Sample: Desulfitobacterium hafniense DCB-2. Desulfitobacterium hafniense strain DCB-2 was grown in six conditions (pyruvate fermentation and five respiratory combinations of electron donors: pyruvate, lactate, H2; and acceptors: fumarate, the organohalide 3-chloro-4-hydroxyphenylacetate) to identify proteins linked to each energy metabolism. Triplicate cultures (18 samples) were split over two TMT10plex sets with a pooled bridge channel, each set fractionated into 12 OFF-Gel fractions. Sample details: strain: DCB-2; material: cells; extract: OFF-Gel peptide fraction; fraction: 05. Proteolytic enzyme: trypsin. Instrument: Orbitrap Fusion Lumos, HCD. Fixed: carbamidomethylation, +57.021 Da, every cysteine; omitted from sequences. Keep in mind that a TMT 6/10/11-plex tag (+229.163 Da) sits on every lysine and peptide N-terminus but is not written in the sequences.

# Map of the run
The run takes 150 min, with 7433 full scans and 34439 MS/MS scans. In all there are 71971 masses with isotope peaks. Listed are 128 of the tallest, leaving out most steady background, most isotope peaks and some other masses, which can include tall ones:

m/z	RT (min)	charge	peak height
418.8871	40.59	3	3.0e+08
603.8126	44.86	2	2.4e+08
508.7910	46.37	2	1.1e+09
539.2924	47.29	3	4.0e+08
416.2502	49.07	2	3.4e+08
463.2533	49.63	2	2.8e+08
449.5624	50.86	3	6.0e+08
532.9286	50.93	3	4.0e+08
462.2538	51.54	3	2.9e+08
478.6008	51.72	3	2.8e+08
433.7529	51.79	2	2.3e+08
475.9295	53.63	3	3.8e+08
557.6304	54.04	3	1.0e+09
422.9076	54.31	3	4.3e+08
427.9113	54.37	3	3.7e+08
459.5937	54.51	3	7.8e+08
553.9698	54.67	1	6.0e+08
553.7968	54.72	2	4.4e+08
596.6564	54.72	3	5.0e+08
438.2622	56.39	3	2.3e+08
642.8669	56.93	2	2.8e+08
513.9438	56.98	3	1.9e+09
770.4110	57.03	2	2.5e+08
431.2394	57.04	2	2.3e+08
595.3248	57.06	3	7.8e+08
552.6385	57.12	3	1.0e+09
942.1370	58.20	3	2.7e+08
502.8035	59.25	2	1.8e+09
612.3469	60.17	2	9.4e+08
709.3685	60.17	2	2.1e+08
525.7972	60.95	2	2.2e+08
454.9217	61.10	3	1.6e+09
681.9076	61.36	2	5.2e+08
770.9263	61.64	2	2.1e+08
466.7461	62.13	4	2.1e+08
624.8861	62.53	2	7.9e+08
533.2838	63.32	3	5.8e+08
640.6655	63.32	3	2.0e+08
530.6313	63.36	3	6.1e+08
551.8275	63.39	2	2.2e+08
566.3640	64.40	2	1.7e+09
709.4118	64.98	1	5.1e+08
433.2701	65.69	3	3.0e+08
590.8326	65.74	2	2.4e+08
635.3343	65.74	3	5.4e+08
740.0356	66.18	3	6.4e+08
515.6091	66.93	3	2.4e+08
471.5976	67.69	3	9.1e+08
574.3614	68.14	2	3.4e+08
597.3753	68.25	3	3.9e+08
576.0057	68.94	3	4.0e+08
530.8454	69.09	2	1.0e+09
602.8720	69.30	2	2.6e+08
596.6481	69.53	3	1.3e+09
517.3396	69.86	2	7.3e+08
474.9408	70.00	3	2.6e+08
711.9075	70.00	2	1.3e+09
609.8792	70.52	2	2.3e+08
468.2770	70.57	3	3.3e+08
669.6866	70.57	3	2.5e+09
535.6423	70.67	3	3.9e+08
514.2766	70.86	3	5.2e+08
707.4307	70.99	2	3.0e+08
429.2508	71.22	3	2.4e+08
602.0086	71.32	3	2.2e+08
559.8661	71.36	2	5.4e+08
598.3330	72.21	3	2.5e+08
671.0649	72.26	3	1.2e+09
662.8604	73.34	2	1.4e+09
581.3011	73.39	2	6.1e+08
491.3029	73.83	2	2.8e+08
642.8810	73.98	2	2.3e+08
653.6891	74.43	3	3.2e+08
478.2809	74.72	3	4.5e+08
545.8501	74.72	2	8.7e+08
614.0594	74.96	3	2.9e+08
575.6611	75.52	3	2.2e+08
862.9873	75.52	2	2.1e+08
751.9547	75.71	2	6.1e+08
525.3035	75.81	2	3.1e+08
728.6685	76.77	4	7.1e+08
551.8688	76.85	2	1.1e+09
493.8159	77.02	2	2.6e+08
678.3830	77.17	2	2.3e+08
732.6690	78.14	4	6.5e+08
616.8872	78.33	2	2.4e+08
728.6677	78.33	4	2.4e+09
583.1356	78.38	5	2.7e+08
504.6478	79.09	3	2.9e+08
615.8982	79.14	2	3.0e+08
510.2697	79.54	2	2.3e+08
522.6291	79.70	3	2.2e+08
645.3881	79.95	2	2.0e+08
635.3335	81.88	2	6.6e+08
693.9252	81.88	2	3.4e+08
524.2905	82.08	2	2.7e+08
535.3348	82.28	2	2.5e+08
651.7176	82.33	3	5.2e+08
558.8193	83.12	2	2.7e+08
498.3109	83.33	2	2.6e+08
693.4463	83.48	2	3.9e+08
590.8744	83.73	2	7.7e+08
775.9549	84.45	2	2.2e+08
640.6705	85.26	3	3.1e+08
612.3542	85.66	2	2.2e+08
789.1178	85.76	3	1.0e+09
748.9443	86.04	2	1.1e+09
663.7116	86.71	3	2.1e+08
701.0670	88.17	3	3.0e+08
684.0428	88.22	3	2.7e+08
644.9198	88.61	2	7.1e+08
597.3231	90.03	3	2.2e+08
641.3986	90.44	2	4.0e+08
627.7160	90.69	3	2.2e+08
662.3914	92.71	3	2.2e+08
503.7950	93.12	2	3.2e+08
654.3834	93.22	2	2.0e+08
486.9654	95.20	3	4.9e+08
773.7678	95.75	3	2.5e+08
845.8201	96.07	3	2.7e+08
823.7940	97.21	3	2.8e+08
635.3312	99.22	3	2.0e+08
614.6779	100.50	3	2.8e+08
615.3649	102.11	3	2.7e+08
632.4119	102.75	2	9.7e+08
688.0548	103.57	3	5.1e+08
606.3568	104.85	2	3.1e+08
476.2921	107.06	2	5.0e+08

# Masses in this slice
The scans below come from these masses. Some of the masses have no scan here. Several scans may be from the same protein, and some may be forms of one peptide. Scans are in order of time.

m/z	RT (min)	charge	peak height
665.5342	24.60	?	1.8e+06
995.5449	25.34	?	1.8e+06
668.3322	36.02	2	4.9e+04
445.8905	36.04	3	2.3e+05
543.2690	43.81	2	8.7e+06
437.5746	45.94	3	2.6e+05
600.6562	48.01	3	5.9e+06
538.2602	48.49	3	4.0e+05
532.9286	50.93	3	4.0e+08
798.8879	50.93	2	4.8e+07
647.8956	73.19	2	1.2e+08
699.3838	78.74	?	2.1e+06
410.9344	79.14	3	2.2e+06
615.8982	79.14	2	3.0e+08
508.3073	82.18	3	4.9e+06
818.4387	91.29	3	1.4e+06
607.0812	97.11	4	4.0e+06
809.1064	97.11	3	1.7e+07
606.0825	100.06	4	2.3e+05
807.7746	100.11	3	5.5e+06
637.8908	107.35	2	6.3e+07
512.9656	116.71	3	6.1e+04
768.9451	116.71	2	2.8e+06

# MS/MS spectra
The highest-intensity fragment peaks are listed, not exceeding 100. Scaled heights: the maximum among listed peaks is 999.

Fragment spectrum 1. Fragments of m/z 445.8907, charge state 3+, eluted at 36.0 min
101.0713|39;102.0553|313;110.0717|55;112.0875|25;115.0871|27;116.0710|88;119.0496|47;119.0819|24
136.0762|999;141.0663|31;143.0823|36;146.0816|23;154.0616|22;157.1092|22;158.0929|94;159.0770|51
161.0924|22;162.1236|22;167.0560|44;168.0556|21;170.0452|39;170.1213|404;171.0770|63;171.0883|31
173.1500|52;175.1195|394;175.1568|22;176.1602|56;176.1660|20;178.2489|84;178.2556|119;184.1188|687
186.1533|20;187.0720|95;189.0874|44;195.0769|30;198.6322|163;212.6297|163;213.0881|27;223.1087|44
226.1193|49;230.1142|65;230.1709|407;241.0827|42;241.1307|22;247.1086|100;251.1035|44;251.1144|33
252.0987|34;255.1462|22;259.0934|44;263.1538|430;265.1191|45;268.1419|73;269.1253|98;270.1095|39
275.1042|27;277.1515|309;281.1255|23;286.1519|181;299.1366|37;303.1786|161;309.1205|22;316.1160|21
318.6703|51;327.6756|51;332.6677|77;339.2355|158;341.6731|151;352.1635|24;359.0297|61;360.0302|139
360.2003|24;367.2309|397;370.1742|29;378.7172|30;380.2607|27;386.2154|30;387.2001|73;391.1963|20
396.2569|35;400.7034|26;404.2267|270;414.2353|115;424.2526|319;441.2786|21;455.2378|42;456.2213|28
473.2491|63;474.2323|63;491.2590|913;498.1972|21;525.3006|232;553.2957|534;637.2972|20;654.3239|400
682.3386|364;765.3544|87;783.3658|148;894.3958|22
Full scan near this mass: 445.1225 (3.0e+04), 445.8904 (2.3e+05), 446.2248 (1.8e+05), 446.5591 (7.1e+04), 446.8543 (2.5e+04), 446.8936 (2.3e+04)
Ranking:
#1 HGEEYSTQR 0.99
Source protein: Beta-lactamase domain protein (Dhaf_1187, B8G130)
Peak annotations: 175.1195 -> y1 +R, 303.1786 -> y2 +Q, 404.2267 -> y3 +T, 491.2590 -> y4 +S, 654.3239 -> y5 +Y, 783.3658 -> y6 +E, 367.2309 -> b1 +H, 184.1188 -> b1²⁺, 424.2526 -> b2 +G, 212.6297 -> b2²⁺, 553.2957 -> b3 +E, 277.1515 -> b3²⁺, 682.3386 -> b4 +E, 341.6731 -> b4²⁺, 157.1092 -> y1-H2O, 158.0929 -> y1-NH3, 286.1519 -> y2-NH3, 386.2154 -> y3-H2O, 387.2001 -> y3-NH3, 473.2491 -> y4-H2O, 474.2323 -> y4-NH3, 637.2972 -> y5-NH3, 765.3544 -> y6-H2O, 894.3958 -> y7-H2O, 332.6677 -> b4-H2O²⁺, 339.2355 -> a1, 396.2569 -> a2, 525.3006 -> a3, 159.0770 -> int GE-CO, 161.0924 -> int ST-CO, 171.0770 -> int ST-H2O, 187.0720 -> int GE, 189.0874 -> int ST, 223.1087 -> int YS-CO, 230.1142 -> int TQ, 241.0827 -> int EE-H2O, 251.1035 -> int YS, 259.0934 -> int EE, 316.1160 -> int GEE, 101.0713 -> immonium Q, 102.0553 -> immonium E, 110.0717 -> immonium H, 112.0875 -> immonium R-NH3, 136.0762 -> immonium Y, 230.1709 -> whole tag

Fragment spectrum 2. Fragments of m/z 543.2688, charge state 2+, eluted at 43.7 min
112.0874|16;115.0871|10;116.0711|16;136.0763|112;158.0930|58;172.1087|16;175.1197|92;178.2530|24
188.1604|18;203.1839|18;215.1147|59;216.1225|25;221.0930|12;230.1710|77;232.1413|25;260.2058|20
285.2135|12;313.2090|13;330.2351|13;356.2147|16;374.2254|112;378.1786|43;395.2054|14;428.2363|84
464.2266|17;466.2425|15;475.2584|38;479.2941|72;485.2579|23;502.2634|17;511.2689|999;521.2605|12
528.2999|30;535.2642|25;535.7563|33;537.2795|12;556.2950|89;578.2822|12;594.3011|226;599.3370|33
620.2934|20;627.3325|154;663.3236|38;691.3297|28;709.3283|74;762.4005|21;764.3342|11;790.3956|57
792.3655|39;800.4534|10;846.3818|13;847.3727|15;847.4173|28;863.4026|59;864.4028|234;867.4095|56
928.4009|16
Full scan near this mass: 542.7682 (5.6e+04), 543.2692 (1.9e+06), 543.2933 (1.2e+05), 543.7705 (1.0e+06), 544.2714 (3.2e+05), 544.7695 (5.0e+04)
Ranking:
#1 M[Oxidation]DGAAYGR 0.99
Source protein: L-lactate permease (Dhaf_3390, B8G2Q8)
Peak annotations: 175.1197 -> y1 +R, 232.1413 -> y2 +G, 395.2054 -> y3 +Y, 466.2425 -> y4 +A, 537.2795 -> y5 +A, 594.3011 -> y6 +G, 709.3283 -> y7 +D, 620.2934 -> b4, 691.3297 -> b5 +A, 158.0930 -> y1-NH3, 215.1147 -> y2-NH3, 378.1786 -> y3-NH3, 428.2363 -> b2-CH4SO, 485.2579 -> b3-CH4SO, 556.2950 -> b4-CH4SO, 627.3325 -> b5-CH4SO, 790.3956 -> b6-CH4SO, 847.4173 -> b7-CH4SO, 521.2605 -> a3, 511.2689 -> precursor-CH4SO²⁺, 112.0874 -> immonium R-NH3, 136.0763 -> immonium Y, 230.1710 -> whole tag

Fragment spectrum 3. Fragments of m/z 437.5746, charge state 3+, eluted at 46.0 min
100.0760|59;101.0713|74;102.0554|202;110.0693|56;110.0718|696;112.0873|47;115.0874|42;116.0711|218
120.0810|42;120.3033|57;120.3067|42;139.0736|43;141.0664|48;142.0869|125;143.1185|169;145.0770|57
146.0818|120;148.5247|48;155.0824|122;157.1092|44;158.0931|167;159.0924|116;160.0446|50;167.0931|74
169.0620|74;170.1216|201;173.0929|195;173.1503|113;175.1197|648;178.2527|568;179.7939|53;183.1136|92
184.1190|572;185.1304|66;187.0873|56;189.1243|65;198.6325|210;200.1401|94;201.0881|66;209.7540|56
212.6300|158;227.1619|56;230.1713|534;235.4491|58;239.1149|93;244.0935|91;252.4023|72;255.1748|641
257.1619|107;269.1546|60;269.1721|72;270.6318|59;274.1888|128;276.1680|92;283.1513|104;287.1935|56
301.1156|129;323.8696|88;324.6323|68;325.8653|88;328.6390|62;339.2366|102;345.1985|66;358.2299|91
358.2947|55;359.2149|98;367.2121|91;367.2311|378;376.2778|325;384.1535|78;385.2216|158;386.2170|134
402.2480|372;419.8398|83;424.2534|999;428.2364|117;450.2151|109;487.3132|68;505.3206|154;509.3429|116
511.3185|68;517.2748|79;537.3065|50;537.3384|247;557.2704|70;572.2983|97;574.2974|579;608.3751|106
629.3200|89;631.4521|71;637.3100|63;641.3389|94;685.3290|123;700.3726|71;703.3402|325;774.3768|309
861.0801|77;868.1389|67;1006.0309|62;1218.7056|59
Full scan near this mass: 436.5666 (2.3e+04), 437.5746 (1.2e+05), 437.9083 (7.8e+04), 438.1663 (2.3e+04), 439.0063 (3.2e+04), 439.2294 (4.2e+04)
Ranking:
#1 HGIAEGDQVR 0.99
Source protein: Molybdopterin oxidoreductase (Dhaf_0547, B8FUW8)
Peak annotations: 175.1197 -> y1 +R, 274.1888 -> y2 +V, 402.2480 -> y3 +Q, 517.2748 -> y4 +D, 574.2974 -> y5 +G, 703.3402 -> y6 +E, 774.3768 -> y7 +A, 367.2311 -> b1 +H, 184.1190 -> b1²⁺, 424.2534 -> b2 +G, 212.6300 -> b2²⁺, 537.3384 -> b3 +I, 269.1721 -> b3²⁺, 608.3751 -> b4 +A, 157.1092 -> y1-H2O, 158.0931 -> y1-NH3, 257.1619 -> y2-NH3, 385.2216 -> y3-NH3, 557.2704 -> y5-NH3, 685.3290 -> y6-H2O, 339.2366 -> a1, 509.3429 -> a3, 173.0929 -> int AE-CO, 185.1304 -> int IA, 201.0881 -> int AE, 244.0935 -> int DQ, 301.1156 -> int GDQ, 101.0713 -> immonium Q, 102.0554 -> immonium E, 110.0718 -> immonium H, 112.0873 -> immonium R-NH3, 230.1713 -> whole tag

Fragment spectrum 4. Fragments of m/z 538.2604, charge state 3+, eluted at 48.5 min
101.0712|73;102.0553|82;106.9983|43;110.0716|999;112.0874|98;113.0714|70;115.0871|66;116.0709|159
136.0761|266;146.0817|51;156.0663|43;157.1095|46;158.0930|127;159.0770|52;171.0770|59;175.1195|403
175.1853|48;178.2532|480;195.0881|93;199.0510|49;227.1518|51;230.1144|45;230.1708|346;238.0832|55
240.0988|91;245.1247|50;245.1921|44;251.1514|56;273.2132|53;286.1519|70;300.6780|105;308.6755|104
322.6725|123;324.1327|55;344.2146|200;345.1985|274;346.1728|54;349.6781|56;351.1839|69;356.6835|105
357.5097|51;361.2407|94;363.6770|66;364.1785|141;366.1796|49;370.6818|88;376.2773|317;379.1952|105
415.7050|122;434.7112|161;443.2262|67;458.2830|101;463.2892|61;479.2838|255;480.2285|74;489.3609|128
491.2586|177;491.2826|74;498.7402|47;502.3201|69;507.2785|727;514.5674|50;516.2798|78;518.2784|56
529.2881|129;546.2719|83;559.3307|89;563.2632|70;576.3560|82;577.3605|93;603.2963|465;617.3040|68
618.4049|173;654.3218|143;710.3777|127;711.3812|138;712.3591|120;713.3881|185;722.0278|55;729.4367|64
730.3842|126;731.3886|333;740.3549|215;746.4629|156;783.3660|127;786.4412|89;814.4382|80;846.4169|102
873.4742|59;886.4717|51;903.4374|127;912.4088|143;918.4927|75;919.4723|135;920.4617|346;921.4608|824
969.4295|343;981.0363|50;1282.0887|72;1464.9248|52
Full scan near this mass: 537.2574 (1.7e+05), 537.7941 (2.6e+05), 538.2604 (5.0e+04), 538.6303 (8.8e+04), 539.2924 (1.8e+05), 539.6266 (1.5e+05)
Relative to scan 1, this peptide measures about 277.11 Da heavier. The peaks in common include that scan's y1, y4, y5 and y6. Shifted by that mass, divided by the ion's charge: scan 1's b1²⁺ to 322.6725 (b3²⁺ here), b2²⁺ to 351.1839 (b4²⁺ here), b3²⁺ to 415.7050 (b5²⁺ here), b4²⁺ to 480.2285 (b6²⁺ here).
Ranking:
#1 NFH[Oxidation]GEEYSTQR 0.60
#2 other 0.40
Source protein: Beta-lactamase domain protein (Dhaf_1187, B8G130), if the peptide is right
Peak annotations: 175.1195 -> y1 +R, 491.2586 -> y4 +STQ, 654.3218 -> y5 +Y, 783.3660 -> y6 +E, 912.4088 -> y7 +E, 969.4295 -> y8 +G, 344.2146 -> b1 +N, 491.2826 -> b2 +F, 322.6725 -> b3²⁺ +H[Oxidation], 351.1839 -> b4²⁺ +G, 415.7050 -> b5²⁺ +E, 480.2285 -> b6²⁺ +E, 157.1095 -> y1-H2O, 158.0930 -> y1-NH3, 286.1519 -> y2-NH3, 463.2892 -> a2, 101.0712 -> immonium Q, 102.0553 -> immonium E, 110.0716 -> immonium H, 112.0874 -> immonium R-NH3, 136.0761 -> immonium Y, 230.1708 -> whole tag

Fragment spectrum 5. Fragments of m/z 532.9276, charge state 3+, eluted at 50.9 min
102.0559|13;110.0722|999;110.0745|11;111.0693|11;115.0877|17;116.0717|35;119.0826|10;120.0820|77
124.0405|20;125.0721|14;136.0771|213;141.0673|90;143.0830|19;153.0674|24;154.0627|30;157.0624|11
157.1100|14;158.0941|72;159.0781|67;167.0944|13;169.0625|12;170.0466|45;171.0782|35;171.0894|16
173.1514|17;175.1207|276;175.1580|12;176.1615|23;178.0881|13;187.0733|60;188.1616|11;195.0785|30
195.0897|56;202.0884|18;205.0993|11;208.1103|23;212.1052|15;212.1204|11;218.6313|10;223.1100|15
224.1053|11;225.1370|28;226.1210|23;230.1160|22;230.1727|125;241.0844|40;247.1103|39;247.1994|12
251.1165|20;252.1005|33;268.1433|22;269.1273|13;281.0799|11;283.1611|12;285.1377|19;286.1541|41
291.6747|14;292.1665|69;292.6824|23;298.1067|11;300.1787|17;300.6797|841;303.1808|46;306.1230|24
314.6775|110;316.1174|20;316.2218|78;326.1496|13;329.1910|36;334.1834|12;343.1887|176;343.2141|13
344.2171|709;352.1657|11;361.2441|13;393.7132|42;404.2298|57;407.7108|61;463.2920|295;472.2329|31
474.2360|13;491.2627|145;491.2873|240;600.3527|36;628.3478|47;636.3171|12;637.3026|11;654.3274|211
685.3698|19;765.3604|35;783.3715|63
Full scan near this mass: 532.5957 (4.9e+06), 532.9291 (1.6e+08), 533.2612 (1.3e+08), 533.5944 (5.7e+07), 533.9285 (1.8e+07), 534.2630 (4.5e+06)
Relative to scan 1, the neutral mass is about 261.11 Da heavier. Recurring here: that scan's y1, y2, y3, y4, y5 and y6. Shifted by that mass, divided by the ion's charge: that scan's b1 to 628.3478 (b3 here), b1²⁺ to 314.6775 (b3²⁺ here), b2 to 685.3698 (b4 here), b2²⁺ to 343.1887 (b4²⁺ here), b3²⁺ to 407.7108 (b5²⁺ here).
Ranking:
#1 NFHGEEYSTQR 0.99
Source protein: Beta-lactamase domain protein (Dhaf_1187, B8G130)
Peak annotations: 175.1207 -> y1 +R, 303.1808 -> y2 +Q, 404.2298 -> y3 +T, 491.2627 -> y4 +S, 654.3274 -> y5 +Y, 783.3715 -> y6 +E, 344.2171 -> b1 +N, 491.2873 -> b2 +F, 628.3478 -> b3 +H, 314.6775 -> b3²⁺, 685.3698 -> b4 +G, 343.1887 -> b4²⁺, 407.7108 -> b5²⁺ +E, 472.2329 -> b6²⁺ +E, 157.1100 -> y1-H2O, 158.0941 -> y1-NH3, 286.1541 -> y2-NH3, 474.2360 -> y4-NH3, 636.3171 -> y5-H2O, 637.3026 -> y5-NH3, 765.3604 -> y6-H2O, 334.1834 -> b4-H2O²⁺, 316.2218 -> a1, 463.2920 -> a2, 600.3527 -> a3, 159.0781 -> int GE-CO, 167.0944 -> int HG-CO, 169.0625 -> int GE-H2O, 187.0733 -> int GE, 195.0897 -> int HG, 212.1052 -> int TQ-H2O, 230.1160 -> int TQ, 285.1377 -> int FH, 298.1067 -> int GEE-H2O, 316.1174 -> int GEE, 102.0559 -> immonium E, 110.0722 -> immonium H, 120.0820 -> immonium F, 136.0771 -> immonium Y, 230.1727 -> whole tag

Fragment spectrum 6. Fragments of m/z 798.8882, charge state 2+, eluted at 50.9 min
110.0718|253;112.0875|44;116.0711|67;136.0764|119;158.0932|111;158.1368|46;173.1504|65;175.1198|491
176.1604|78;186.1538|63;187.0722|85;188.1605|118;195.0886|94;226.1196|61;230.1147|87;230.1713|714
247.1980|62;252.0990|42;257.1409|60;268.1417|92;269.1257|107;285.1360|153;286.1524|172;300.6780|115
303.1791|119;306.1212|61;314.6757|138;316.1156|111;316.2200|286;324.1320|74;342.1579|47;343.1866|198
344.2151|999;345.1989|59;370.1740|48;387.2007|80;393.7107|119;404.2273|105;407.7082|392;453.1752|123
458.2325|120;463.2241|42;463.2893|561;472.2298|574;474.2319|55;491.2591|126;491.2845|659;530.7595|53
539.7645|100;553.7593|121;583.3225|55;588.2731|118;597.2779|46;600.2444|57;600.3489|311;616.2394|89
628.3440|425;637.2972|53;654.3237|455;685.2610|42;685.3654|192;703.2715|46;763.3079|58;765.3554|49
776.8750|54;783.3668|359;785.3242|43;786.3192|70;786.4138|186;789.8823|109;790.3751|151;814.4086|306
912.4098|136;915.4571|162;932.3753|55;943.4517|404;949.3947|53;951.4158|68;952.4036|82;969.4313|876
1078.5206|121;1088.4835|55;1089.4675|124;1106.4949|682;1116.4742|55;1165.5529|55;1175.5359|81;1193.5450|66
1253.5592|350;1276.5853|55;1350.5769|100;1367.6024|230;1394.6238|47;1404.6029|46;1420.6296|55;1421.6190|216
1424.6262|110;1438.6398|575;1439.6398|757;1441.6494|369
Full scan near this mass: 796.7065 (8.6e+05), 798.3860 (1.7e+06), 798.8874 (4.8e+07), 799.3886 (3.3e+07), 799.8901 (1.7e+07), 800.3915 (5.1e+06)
Same neutral mass as scan 5, at another charge and at about the same time. Recurring here: that scan's b5²⁺, b6²⁺, y1, y2, y3, y4, y5 and y6.
Ranking:
#1 NFHGEEYSTQR 0.99
Source protein: Beta-lactamase domain protein (Dhaf_1187, B8G130)
Peak annotations: 175.1198 -> y1 +R, 303.1791 -> y2 +Q, 404.2273 -> y3 +T, 491.2591 -> y4 +S, 654.3237 -> y5 +Y, 783.3668 -> y6 +E, 912.4098 -> y7 +E, 969.4313 -> y8 +G, 1253.5592 -> y10 +FH, 344.2151 -> b1 +N, 491.2845 -> b2 +F, 628.3440 -> b3 +H, 685.3654 -> b4 +G, 814.4086 -> b5 +E, 407.7082 -> b5²⁺, 943.4517 -> b6 +E, 472.2298 -> b6²⁺, 553.7593 -> b7²⁺ +Y, 1193.5450 -> b8 +S, 597.2779 -> b8²⁺, 158.0932 -> y1-NH3, 286.1524 -> y2-NH3, 387.2007 -> y3-NH3, 474.2319 -> y4-NH3, 637.2972 -> y5-NH3, 765.3554 -> y6-H2O, 951.4158 -> y8-H2O, 952.4036 -> y8-NH3, 463.2241 -> b6-H2O²⁺, 1175.5359 -> b8-H2O, 588.2731 -> b8-H2O²⁺, 1276.5853 -> b9-H2O, 316.2200 -> a1, 463.2893 -> a2, 600.3489 -> a3, 786.4138 -> a5, 915.4571 -> a6, 1165.5529 -> a8, 789.8823 -> precursor-H2O²⁺, 790.3751 -> precursor-NH3²⁺, 187.0722 -> int GE, 195.0886 -> int HG, 230.1147 -> int TQ, 257.1409 -> int FH-CO, 285.1360 -> int FH, 306.1212 -> int HGE-H2O, 316.1156 -> int GEE, 324.1320 -> int HGE, 342.1579 -> int FHG, 453.1752 -> int HGEE, 110.0718 -> immonium H, 112.0875 -> immonium R-NH3, 136.0764 -> immonium Y, 230.1713 -> whole tag

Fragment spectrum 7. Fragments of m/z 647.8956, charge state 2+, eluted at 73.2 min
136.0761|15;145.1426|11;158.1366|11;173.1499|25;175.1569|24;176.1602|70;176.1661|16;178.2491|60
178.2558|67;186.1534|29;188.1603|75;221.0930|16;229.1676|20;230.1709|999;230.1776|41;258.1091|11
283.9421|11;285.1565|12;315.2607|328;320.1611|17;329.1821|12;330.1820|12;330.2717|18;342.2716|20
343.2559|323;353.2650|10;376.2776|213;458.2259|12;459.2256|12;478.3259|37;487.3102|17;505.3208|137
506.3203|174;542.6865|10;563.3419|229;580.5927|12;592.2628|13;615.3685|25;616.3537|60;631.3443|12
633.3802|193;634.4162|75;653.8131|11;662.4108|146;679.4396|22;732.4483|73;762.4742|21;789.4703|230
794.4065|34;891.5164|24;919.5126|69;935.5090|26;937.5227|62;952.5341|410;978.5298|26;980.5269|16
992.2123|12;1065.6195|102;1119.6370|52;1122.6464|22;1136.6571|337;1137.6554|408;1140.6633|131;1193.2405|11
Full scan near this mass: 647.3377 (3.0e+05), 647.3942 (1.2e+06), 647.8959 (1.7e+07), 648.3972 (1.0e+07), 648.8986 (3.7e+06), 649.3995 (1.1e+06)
Ranking:
#1 IYGVQEK 0.99
Source protein: Small ribosomal subunit protein uS4 (rpsD, B8G1Z3)
Peak annotations: 376.2776 -> y1 +K, 505.3208 -> y2 +E, 633.3802 -> y3 +Q, 732.4483 -> y4 +V, 789.4703 -> y5 +G, 952.5341 -> y6 +Y, 343.2559 -> b1 +I, 506.3203 -> b2 +Y, 563.3419 -> b3 +G, 662.4108 -> b4 +V, 919.5126 -> b6 +QE, 487.3102 -> y2-H2O, 615.3685 -> y3-H2O, 616.3537 -> y3-NH3, 935.5090 -> y6-NH3, 315.2607 -> a1, 478.3259 -> a2, 634.4162 -> a4, 891.5164 -> a6, 221.0930 -> int YG, 258.1091 -> int QE, 285.1565 -> int GVQ, 320.1611 -> int YGV, 136.0761 -> immonium Y, 230.1709 -> whole tag

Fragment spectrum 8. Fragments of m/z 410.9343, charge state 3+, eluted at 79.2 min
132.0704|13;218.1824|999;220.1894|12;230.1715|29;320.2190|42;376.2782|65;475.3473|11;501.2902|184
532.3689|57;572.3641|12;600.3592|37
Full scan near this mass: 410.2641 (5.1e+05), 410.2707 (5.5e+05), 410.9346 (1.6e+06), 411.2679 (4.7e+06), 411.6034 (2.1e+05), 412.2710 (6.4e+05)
Ranking:
#1 VGDVVGVK 0.99
Source protein: Small ribosomal subunit protein uS4 (rpsD, B8G1Z3)
Peak annotations: 376.2782 -> y1 +K, 475.3473 -> y2 +V, 532.3689 -> y3 +G, 501.2902 -> b3 +VGD, 600.3592 -> b4 +V, 572.3641 -> a4, 230.1715 -> whole tag

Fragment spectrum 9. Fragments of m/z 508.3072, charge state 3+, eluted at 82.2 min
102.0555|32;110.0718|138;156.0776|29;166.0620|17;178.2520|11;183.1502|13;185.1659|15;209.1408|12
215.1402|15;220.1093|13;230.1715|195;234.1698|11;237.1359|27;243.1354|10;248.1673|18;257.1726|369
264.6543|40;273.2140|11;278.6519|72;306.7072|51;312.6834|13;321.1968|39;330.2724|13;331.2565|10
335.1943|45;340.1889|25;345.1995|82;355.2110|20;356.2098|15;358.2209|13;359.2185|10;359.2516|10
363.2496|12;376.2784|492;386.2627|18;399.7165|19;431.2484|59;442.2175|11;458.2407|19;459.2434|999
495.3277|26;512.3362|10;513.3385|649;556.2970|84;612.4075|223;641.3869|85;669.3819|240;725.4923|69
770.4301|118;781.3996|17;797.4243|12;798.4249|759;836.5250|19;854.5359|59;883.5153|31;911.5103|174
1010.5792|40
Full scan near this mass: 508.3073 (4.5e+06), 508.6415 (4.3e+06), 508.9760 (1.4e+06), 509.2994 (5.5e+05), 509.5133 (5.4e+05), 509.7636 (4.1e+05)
Ranking:
#1 DNPLQ[Deamidated]IVHK 0.99
Source protein: Beta-lactamase domain protein (Dhaf_1187, B8G130)
Peak annotations: 376.2784 -> y1 +K, 513.3385 -> y2 +H, 257.1726 -> y2²⁺, 612.4075 -> y3 +V, 306.7072 -> y3²⁺, 725.4923 -> y4 +I, 363.2496 -> y4²⁺, 854.5359 -> y5 +Q[Deamidated], 345.1995 -> b1 +D, 459.2434 -> b2 +N, 556.2970 -> b3 +P, 669.3819 -> b4 +L, 798.4249 -> b5 +Q[Deamidated], 911.5103 -> b6 +I, 1010.5792 -> b7 +V, 359.2516 -> y1-NH3, 495.3277 -> y2-H2O, 442.2175 -> b2-NH3, 781.3996 -> b5-NH3, 431.2484 -> a2, 641.3869 -> a4, 770.4301 -> a5, 883.5153 -> a6, 209.1408 -> int VH-CO, 215.1402 -> int LQ[Deamidated]-CO, 237.1359 -> int VH, 243.1354 -> int LQ[Deamidated], 340.1889 -> int PLQ[Deamidated], 110.0718 -> immonium H, 230.1715 -> whole tag

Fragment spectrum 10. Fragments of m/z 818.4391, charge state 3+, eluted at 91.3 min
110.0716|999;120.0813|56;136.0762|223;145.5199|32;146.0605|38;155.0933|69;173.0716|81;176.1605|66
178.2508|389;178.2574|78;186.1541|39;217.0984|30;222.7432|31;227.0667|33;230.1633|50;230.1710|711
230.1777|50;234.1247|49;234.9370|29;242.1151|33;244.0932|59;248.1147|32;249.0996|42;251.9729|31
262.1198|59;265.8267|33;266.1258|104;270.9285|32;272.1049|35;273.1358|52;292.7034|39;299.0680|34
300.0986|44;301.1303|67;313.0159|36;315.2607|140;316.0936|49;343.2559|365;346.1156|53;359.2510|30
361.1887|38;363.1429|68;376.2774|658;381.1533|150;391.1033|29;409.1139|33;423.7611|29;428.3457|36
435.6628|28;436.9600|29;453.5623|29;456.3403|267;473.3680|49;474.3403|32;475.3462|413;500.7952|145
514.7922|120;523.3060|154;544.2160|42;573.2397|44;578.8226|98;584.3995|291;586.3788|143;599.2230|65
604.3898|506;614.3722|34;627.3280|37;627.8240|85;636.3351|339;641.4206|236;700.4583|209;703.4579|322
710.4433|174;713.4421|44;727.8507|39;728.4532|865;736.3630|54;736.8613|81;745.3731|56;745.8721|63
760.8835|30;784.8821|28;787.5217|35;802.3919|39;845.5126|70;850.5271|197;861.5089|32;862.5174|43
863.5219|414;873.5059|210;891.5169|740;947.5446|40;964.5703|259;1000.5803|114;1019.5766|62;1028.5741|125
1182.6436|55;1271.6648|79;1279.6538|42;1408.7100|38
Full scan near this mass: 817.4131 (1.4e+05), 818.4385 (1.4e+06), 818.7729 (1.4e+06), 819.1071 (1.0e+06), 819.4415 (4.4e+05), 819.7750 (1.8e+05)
Ranking:
#1 ILQGSYHQDW[Dioxidation]NFVEVK 0.90
Source protein: Beta-lactamase domain protein (Dhaf_1187, B8G130)
Peak annotations: 376.2774 -> y1 +K, 475.3462 -> y2 +V, 604.3898 -> y3 +E, 703.4579 -> y4 +V, 850.5271 -> y5 +F, 964.5703 -> y6 +N, 1182.6436 -> y7 +W[Dioxidation], 343.2559 -> b1 +I, 456.3403 -> b2 +L, 584.3995 -> b3 +Q, 641.4206 -> b4 +G, 728.4532 -> b5 +S, 891.5169 -> b6 +Y, 1028.5741 -> b7 +H, 514.7922 -> b7²⁺, 578.8226 -> b8²⁺ +Q, 1271.6648 -> b9 +D, 636.3351 -> b9²⁺, 745.3731 -> b10²⁺ +W[Dioxidation], 802.3919 -> b11²⁺ +N, 359.2510 -> y1-NH3, 586.3788 -> y3-H2O, 947.5446 -> y6-NH3, 1279.6538 -> y8-H2O, 1408.7100 -> y9-NH3, 710.4433 -> b5-H2O, 873.5059 -> b6-H2O, 627.3280 -> b9-H2O²⁺, 627.8240 -> b9-NH3²⁺, 736.3630 -> b10-H2O²⁺, 736.8613 -> b10-NH3²⁺, 315.2607 -> a1, 428.3457 -> a2, 700.4583 -> a5, 863.5219 -> a6, 1000.5803 -> a7, 234.1247 -> int NF-CO, 244.0932 -> int QD, 262.1198 -> int NF, 266.1258 -> int HQ, 273.1358 -> int YH-CO, 301.1303 -> int YH, 361.1887 -> int NFV, 381.1533 -> int HQD, 544.2160 -> int YHQD, 599.2230 -> int HQDW[Dioxidation], 110.0716 -> immonium H, 120.0813 -> immonium F, 136.0762 -> immonium Y, 230.1710 -> whole tag, 745.8721 -> b10²⁺ 13C

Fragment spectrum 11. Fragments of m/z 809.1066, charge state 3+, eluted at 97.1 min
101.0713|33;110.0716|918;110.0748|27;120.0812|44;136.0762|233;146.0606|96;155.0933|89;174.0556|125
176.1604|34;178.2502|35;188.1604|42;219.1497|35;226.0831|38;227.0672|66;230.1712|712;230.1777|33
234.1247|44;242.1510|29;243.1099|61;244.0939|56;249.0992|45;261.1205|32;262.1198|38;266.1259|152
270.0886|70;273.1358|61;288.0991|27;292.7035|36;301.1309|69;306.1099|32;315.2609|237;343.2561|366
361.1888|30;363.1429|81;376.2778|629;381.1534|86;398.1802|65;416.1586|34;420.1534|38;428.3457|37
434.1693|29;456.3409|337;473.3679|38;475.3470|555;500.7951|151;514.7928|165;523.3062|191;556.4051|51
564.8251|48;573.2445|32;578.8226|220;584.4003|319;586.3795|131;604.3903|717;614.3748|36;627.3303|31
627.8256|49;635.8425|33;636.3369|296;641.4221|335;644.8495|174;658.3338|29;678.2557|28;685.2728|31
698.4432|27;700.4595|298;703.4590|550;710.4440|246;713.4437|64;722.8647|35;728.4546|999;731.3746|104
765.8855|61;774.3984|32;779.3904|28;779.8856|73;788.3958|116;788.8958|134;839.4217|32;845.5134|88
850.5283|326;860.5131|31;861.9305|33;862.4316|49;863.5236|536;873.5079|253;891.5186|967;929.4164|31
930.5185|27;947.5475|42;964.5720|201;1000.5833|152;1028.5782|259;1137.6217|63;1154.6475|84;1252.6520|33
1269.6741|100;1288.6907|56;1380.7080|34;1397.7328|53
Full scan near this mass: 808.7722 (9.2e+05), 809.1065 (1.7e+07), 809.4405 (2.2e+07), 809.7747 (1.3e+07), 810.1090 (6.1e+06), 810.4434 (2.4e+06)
Compared with scan 10, this peptide measures about 28.00 Da lighter. The peaks in common include that scan's b8²⁺, b9²⁺, y1, y2, y3, y4, y5 and y6. Moved by the same mass, divided by the ion's charge: scan 10's b10²⁺ to 731.3746, b11²⁺ to 788.3958, y7 to 1154.6475.
Ranking:
#1 ILQGSYHQDW[Trp->Kynurenin]NFVEVK 0.90
Source protein: Beta-lactamase domain protein (Dhaf_1187, B8G130)
Peak annotations: 376.2778 -> y1 +K, 475.3470 -> y2 +V, 604.3903 -> y3 +E, 703.4590 -> y4 +V, 850.5283 -> y5 +F, 964.5720 -> y6 +N, 1154.6475 -> y7 +W[Trp->Kynurenin], 1269.6741 -> y8 +D, 1397.7328 -> y9 +Q, 343.2561 -> b1 +I, 456.3409 -> b2 +L, 584.4003 -> b3 +Q, 641.4221 -> b4 +G, 728.4546 -> b5 +S, 891.5186 -> b6 +Y, 1028.5782 -> b7 +H, 514.7928 -> b7²⁺, 578.8226 -> b8²⁺ +Q, 636.3369 -> b9²⁺ +D, 731.3746 -> b10²⁺ +W[Trp->Kynurenin], 788.3958 -> b11²⁺ +N, 861.9305 -> b12²⁺ +F, 586.3795 -> y3-H2O, 947.5475 -> y6-NH3, 1137.6217 -> y7-NH3, 1252.6520 -> y8-NH3, 1380.7080 -> y9-NH3, 710.4440 -> b5-H2O, 873.5079 -> b6-H2O, 627.3303 -> b9-H2O²⁺, 627.8256 -> b9-NH3²⁺, 722.8647 -> b10-NH3²⁺, 779.3904 -> b11-H2O²⁺, 779.8856 -> b11-NH3²⁺, 315.2609 -> a1, 428.3457 -> a2, 556.4051 -> a3, 700.4595 -> a5, 863.5236 -> a6, 1000.5833 -> a7, 234.1247 -> int NF-CO, 242.1510 -> int LQ, 244.0939 -> int QD, 262.1198 -> int NF, 266.1259 -> int HQ, 273.1358 -> int YH-CO, 301.1309 -> int YH, 306.1099 -> int DW[Trp->Kynurenin], 361.1888 -> int NFV, 381.1534 -> int HQD, 420.1534 -> int DW[Trp->Kynurenin]N, 434.1693 -> int QDW[Trp->Kynurenin], 101.0713 -> immonium Q, 110.0716 -> immonium H, 120.0812 -> immonium F, 136.0762 -> immonium Y, 230.1712 -> whole tag, 788.8958 -> b11²⁺ 13C, 862.4316 -> b12²⁺ 13C

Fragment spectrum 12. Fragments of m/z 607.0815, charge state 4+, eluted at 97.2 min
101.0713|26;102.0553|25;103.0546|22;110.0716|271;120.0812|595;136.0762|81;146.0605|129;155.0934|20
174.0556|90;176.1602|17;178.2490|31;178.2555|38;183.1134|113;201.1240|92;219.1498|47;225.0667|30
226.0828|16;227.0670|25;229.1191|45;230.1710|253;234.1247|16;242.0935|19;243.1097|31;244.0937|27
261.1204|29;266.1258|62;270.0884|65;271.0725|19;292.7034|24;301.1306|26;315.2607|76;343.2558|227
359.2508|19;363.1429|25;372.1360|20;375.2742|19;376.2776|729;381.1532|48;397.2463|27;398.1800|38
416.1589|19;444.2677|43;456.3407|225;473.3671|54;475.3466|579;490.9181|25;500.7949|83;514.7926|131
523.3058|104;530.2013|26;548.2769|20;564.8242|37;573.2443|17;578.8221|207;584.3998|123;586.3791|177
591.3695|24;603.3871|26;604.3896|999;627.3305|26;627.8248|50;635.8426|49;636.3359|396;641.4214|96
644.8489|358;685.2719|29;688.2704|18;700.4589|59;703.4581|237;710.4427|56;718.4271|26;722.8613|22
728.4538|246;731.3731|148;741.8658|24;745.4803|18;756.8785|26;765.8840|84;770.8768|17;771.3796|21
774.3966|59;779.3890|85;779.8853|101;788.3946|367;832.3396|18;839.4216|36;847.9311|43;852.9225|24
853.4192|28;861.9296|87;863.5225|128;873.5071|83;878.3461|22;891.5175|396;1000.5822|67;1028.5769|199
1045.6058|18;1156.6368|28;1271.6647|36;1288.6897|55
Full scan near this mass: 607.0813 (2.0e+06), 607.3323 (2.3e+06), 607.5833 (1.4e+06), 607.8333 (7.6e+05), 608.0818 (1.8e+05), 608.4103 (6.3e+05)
Same neutral mass as scan 11, in a different charge state and at about the same time. Shared peaks include that scan's b9²⁺, b10²⁺, b11²⁺, b12²⁺, y1, y2, y3 and y4.
Ranking:
#1 ILQGSYHQDW[Trp->Kynurenin]NFVEVK 0.90
Source protein: Beta-lactamase domain protein (Dhaf_1187, B8G130)
Peak annotations: 376.2776 -> y1 +K, 475.3466 -> y2 +V, 604.3896 -> y3 +E, 703.4581 -> y4 +V, 343.2558 -> b1 +I, 456.3407 -> b2 +L, 584.3998 -> b3 +Q, 641.4214 -> b4 +G, 728.4538 -> b5 +S, 891.5175 -> b6 +Y, 1028.5769 -> b7 +H, 514.7926 -> b7²⁺, 1156.6368 -> b8 +Q, 578.8221 -> b8²⁺, 1271.6647 -> b9 +D, 636.3359 -> b9²⁺, 731.3731 -> b10²⁺ +W[Trp->Kynurenin], 788.3946 -> b11²⁺ +N, 861.9296 -> b12²⁺ +F, 359.2508 -> y1-NH3, 586.3791 -> y3-H2O, 710.4427 -> b5-H2O, 873.5071 -> b6-H2O, 627.3305 -> b9-H2O²⁺, 627.8248 -> b9-NH3²⁺, 722.8613 -> b10-NH3²⁺, 779.3890 -> b11-H2O²⁺, 779.8853 -> b11-NH3²⁺, 852.9225 -> b12-H2O²⁺, 853.4192 -> b12-NH3²⁺, 315.2607 -> a1, 700.4589 -> a5, 863.5225 -> a6, 1000.5822 -> a7, 201.1240 -> int VE-CO, 229.1191 -> int VE, 244.0937 -> int QD, 266.1258 -> int HQ, 301.1306 -> int YH, 381.1532 -> int HQD, 101.0713 -> immonium Q, 102.0553 -> immonium E, 110.0716 -> immonium H, 120.0812 -> immonium F, 136.0762 -> immonium Y, 230.1710 -> whole tag

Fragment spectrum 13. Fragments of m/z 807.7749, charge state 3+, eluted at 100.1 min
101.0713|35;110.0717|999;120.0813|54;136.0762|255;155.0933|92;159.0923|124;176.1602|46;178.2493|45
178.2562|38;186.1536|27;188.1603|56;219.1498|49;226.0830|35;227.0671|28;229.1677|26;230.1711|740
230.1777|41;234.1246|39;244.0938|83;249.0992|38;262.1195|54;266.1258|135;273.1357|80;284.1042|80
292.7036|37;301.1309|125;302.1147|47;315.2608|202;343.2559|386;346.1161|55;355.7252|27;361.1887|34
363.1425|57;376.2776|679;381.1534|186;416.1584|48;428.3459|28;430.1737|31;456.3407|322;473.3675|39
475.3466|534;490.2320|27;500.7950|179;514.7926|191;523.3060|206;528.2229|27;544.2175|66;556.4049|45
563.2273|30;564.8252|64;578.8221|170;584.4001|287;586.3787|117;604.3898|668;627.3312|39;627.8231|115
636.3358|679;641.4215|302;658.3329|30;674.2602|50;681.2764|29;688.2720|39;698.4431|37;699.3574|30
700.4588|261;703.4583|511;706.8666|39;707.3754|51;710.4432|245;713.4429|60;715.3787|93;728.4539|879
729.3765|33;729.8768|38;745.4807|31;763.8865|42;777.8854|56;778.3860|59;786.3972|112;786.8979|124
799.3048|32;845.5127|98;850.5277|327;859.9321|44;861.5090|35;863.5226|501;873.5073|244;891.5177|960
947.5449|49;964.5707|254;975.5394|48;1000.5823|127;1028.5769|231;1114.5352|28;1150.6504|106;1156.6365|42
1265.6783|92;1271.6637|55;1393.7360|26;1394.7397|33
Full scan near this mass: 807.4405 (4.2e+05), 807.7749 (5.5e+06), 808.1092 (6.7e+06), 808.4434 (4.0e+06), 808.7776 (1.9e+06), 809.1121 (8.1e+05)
Compared with scan 12, the neutral mass is about 3.99 Da lighter. Recurring here: that scan's b8, b8²⁺, b9, b9²⁺, y1, y2, y3 and y4. Shifted by that mass, divided by the ion's charge: scan 12's b10²⁺ to 729.3765, b11²⁺ to 786.3972, b12²⁺ to 859.9321.
Ranking:
#1 ILQGSYHQDWNFVEVK 0.99
Source protein: Beta-lactamase domain protein (Dhaf_1187, B8G130)
Peak annotations: 376.2776 -> y1 +K, 475.3466 -> y2 +V, 604.3898 -> y3 +E, 703.4583 -> y4 +V, 850.5277 -> y5 +F, 964.5707 -> y6 +N, 1150.6504 -> y7 +W, 1265.6783 -> y8 +D, 1393.7360 -> y9 +Q, 343.2559 -> b1 +I, 456.3407 -> b2 +L, 584.4001 -> b3 +Q, 641.4215 -> b4 +G, 728.4539 -> b5 +S, 891.5177 -> b6 +Y, 1028.5769 -> b7 +H, 514.7926 -> b7²⁺, 1156.6365 -> b8 +Q, 578.8221 -> b8²⁺, 1271.6637 -> b9 +D, 636.3358 -> b9²⁺, 729.3765 -> b10²⁺ +W, 786.3972 -> b11²⁺ +N, 859.9321 -> b12²⁺ +F, 586.3787 -> y3-H2O, 947.5449 -> y6-NH3, 710.4432 -> b5-H2O, 873.5073 -> b6-H2O, 627.3312 -> b9-H2O²⁺, 627.8231 -> b9-NH3²⁺, 777.8854 -> b11-NH3²⁺, 315.2608 -> a1, 428.3459 -> a2, 556.4049 -> a3, 700.4588 -> a5, 863.5226 -> a6, 1000.5823 -> a7, 234.1246 -> int NF-CO, 244.0938 -> int QD, 262.1195 -> int NF, 266.1258 -> int HQ, 273.1357 -> int YH-CO, 301.1309 -> int YH, 302.1147 -> int DW, 361.1887 -> int NFV, 381.1534 -> int HQD, 416.1584 -> int DWN, 430.1737 -> int QDW, 490.2320 -> int NFVE, 544.2175 -> int YHQD, 563.2273 -> int DWNF, 101.0713 -> immonium Q, 110.0717 -> immonium H, 120.0813 -> immonium F, 136.0762 -> immonium Y, 159.0923 -> immonium W, 230.1711 -> whole tag, 729.8768 -> b10²⁺ 13C, 778.3860 -> b11-NH3²⁺ 13C, 786.8979 -> b11²⁺ 13C, 1394.7397 -> y9 13C

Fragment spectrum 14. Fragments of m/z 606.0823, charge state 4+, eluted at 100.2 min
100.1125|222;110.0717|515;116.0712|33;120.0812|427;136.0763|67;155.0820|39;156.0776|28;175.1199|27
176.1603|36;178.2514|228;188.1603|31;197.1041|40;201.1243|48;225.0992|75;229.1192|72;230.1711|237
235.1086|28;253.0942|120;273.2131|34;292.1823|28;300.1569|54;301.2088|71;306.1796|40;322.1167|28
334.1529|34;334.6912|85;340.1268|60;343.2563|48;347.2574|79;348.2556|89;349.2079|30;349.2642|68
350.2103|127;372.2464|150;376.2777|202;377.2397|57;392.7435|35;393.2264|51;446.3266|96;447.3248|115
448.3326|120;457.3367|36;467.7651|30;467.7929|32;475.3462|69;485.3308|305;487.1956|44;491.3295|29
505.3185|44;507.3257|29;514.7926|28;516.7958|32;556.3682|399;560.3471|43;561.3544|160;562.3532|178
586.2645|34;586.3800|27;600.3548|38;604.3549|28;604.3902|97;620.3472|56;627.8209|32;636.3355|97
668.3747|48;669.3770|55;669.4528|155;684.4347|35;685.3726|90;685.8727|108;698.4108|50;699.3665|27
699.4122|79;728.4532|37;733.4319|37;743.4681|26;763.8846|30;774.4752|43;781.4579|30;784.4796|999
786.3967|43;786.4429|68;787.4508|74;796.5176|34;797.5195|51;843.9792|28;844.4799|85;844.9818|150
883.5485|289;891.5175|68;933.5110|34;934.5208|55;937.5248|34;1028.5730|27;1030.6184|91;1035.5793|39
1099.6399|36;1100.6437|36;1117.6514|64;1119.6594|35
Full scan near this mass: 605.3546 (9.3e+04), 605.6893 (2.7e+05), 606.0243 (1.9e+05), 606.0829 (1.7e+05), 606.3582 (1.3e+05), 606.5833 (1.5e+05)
Same neutral mass as scan 13, at another charge and at about the same time. The peaks in common include that scan's b6, b7, b7²⁺, b9²⁺, b11²⁺, y1, y2 and y3.
Ranking:
#1 ILQGSYHQDWNFVEVK 0.99
Source protein: Beta-lactamase domain protein (Dhaf_1187, B8G130)
Peak annotations: 376.2777 -> y1 +K, 475.3462 -> y2 +V, 604.3902 -> y3 +E, 343.2563 -> b1 +I, 728.4532 -> b5, 891.5175 -> b6 +Y, 1028.5730 -> b7 +H, 514.7926 -> b7²⁺, 636.3355 -> b9²⁺ +QD, 786.3967 -> b11²⁺ +WN, 457.3367 -> y2-H2O, 586.3800 -> y3-H2O, 627.8209 -> b9-NH3²⁺, 110.0717 -> immonium H, 120.0812 -> immonium F, 136.0763 -> immonium Y, 230.1711 -> whole tag

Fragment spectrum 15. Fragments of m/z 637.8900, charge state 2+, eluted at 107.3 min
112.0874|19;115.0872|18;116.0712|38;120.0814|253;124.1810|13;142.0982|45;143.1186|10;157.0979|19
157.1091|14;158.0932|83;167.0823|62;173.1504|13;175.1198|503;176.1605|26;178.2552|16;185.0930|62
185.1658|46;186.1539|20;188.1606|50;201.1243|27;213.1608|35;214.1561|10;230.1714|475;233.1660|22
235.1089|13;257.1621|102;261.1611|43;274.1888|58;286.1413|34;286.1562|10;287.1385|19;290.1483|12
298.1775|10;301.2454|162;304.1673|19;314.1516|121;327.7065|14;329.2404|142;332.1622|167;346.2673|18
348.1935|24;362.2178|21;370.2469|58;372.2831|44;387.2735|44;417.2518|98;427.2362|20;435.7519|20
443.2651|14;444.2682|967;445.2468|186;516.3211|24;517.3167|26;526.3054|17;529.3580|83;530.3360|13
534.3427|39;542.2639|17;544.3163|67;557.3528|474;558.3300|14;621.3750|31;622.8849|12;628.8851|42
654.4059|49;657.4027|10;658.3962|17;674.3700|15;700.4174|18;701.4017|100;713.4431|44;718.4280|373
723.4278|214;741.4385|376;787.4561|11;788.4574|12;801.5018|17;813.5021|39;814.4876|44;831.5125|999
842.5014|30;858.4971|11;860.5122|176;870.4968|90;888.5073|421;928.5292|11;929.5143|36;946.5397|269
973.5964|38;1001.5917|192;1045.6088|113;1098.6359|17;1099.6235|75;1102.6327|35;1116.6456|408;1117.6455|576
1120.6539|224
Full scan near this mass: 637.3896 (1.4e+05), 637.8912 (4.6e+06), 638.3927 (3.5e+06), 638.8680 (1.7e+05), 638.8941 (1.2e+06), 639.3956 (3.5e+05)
Ranking:
#1 VDIPSFLVR 0.99
Source protein: Small ribosomal subunit protein uS4 (rpsD, B8G1Z3)
Peak annotations: 175.1198 -> y1 +R, 274.1888 -> y2 +V, 387.2735 -> y3 +L, 534.3427 -> y4 +F, 621.3750 -> y5 +S, 718.4280 -> y6 +P, 831.5125 -> y7 +I, 946.5397 -> y8 +D, 329.2404 -> b1 +V, 444.2682 -> b2 +D, 557.3528 -> b3 +I, 654.4059 -> b4 +P, 741.4385 -> b5 +S, 888.5073 -> b6 +F, 1001.5917 -> b7 +L, 157.1091 -> y1-H2O, 158.0932 -> y1-NH3, 257.1621 -> y2-NH3, 370.2469 -> y3-NH3, 517.3167 -> y4-NH3, 700.4174 -> y6-H2O, 701.4017 -> y6-NH3, 813.5021 -> y7-H2O, 814.4876 -> y7-NH3, 928.5292 -> y8-H2O, 929.5143 -> y8-NH3, 723.4278 -> b5-H2O, 870.4968 -> b6-H2O, 301.2454 -> a1, 529.3580 -> a3, 713.4431 -> a5, 860.5122 -> a6, 973.5964 -> a7, 628.8851 -> precursor-H2O²⁺, 157.0979 -> int PS-CO, 167.0823 -> int PS-H2O, 185.0930 -> int PS, 185.1658 -> int LV-CO, 213.1608 -> int LV, 233.1660 -> int FL-CO, 235.1089 -> int SF, 261.1611 -> int FL, 298.1775 -> int IPS, 314.1516 -> int PSF-H2O, 332.1622 -> int PSF, 348.1935 -> int SFL, 445.2468 -> int IPSF, 544.3163 -> int PSFLV, 112.0874 -> immonium R-NH3, 120.0814 -> immonium F, 230.1714 -> whole tag

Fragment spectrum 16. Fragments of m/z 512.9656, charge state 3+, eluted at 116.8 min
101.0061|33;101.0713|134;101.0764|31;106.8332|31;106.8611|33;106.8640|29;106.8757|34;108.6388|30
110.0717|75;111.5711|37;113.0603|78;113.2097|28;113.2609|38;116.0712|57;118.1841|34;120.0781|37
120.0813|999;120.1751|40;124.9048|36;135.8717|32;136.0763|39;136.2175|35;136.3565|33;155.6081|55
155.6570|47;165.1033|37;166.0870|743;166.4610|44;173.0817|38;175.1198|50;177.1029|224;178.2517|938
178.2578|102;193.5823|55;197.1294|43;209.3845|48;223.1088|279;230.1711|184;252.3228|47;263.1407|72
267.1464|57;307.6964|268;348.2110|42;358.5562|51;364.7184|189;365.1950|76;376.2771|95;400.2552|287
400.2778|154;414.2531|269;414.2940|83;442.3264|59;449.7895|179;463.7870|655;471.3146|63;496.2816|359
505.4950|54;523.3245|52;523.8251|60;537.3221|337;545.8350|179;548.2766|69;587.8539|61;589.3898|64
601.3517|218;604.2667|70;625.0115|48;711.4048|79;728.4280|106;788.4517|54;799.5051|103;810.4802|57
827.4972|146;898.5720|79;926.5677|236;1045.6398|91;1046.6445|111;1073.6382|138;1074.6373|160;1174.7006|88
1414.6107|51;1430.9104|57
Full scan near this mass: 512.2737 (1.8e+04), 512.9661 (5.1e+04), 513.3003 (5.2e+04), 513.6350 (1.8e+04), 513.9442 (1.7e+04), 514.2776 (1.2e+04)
Ranking:
#1 RLDNVVFQLGF 0.99
Source protein: Small ribosomal subunit protein uS4 (rpsD, B8G1Z3)
Peak annotations: 166.0870 -> y1 +F, 223.1088 -> y2 +G, 307.6964 -> b3²⁺ +RLD, 728.4280 -> b4 +N, 364.7184 -> b4²⁺, 827.4972 -> b5 +V, 414.2531 -> b5²⁺, 926.5677 -> b6 +V, 463.7870 -> b6²⁺, 1073.6382 -> b7 +F, 537.3221 -> b7²⁺, 601.3517 -> b8²⁺ +Q, 711.4048 -> b4-NH3, 799.5051 -> a5, 898.5720 -> a6, 1045.6398 -> a7, 101.0713 -> immonium Q, 120.0813 -> immonium F, 230.1711 -> whole tag, 1046.6445 -> a7 13C, 1074.6373 -> b7 13C

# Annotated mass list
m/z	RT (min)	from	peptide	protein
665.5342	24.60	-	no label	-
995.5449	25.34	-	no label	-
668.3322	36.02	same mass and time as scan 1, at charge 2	HGEEYSTQR	Beta-lactamase domain protein (B8G130)
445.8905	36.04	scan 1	HGEEYSTQR	Beta-lactamase domain protein (B8G130)
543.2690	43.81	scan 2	M[Oxidation]DGAAYGR	L-lactate permease (B8G2Q8)
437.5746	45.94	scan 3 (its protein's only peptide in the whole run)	HGIAEGDQVR	Molybdopterin oxidoreductase (B8FUW8) (rests on one peptide)
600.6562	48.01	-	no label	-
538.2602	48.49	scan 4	NFH[Oxidation]GEEYSTQR (uncertain)	Beta-lactamase domain protein (B8G130), if the peptide is right
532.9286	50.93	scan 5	NFHGEEYSTQR	Beta-lactamase domain protein (B8G130)
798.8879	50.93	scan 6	NFHGEEYSTQR	Beta-lactamase domain protein (B8G130)
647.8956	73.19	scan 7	IYGVQEK	rpsD
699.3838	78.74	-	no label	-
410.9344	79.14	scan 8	VGDVVGVK	rpsD
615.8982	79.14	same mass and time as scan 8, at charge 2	VGDVVGVK	rpsD
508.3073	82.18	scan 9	DNPLQ[Deamidated]IVHK	Beta-lactamase domain protein (B8G130)
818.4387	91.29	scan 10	ILQGSYHQDW[Dioxidation]NFVEVK	Beta-lactamase domain protein (B8G130)
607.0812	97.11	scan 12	ILQGSYHQDW[Trp->Kynurenin]NFVEVK	Beta-lactamase domain protein (B8G130)
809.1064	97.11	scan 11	ILQGSYHQDW[Trp->Kynurenin]NFVEVK	Beta-lactamase domain protein (B8G130)
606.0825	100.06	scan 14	ILQGSYHQDWNFVEVK	Beta-lactamase domain protein (B8G130)
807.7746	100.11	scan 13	ILQGSYHQDWNFVEVK	Beta-lactamase domain protein (B8G130)
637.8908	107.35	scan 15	VDIPSFLVR	rpsD
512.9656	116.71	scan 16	RLDNVVFQLGF	rpsD
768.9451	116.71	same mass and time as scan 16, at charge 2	RLDNVVFQLGF	rpsD

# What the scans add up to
- Scans 1, 5, 6, 9, 10, 11, 12, 13 and 14: 4 peptides of Beta-lactamase domain protein (Dhaf_1187, B8G130). These scans cover residues 21-31, 109-124 and 231-239 of its 396 residues. Scan 4 may belong here too.
- Scans 7, 8, 15 and 16: 4 peptides of Small ribosomal subunit protein uS4 (rpsD, B8G1Z3). These scans cover residues 67-73, 100-110 and 133-149 of its 208 residues.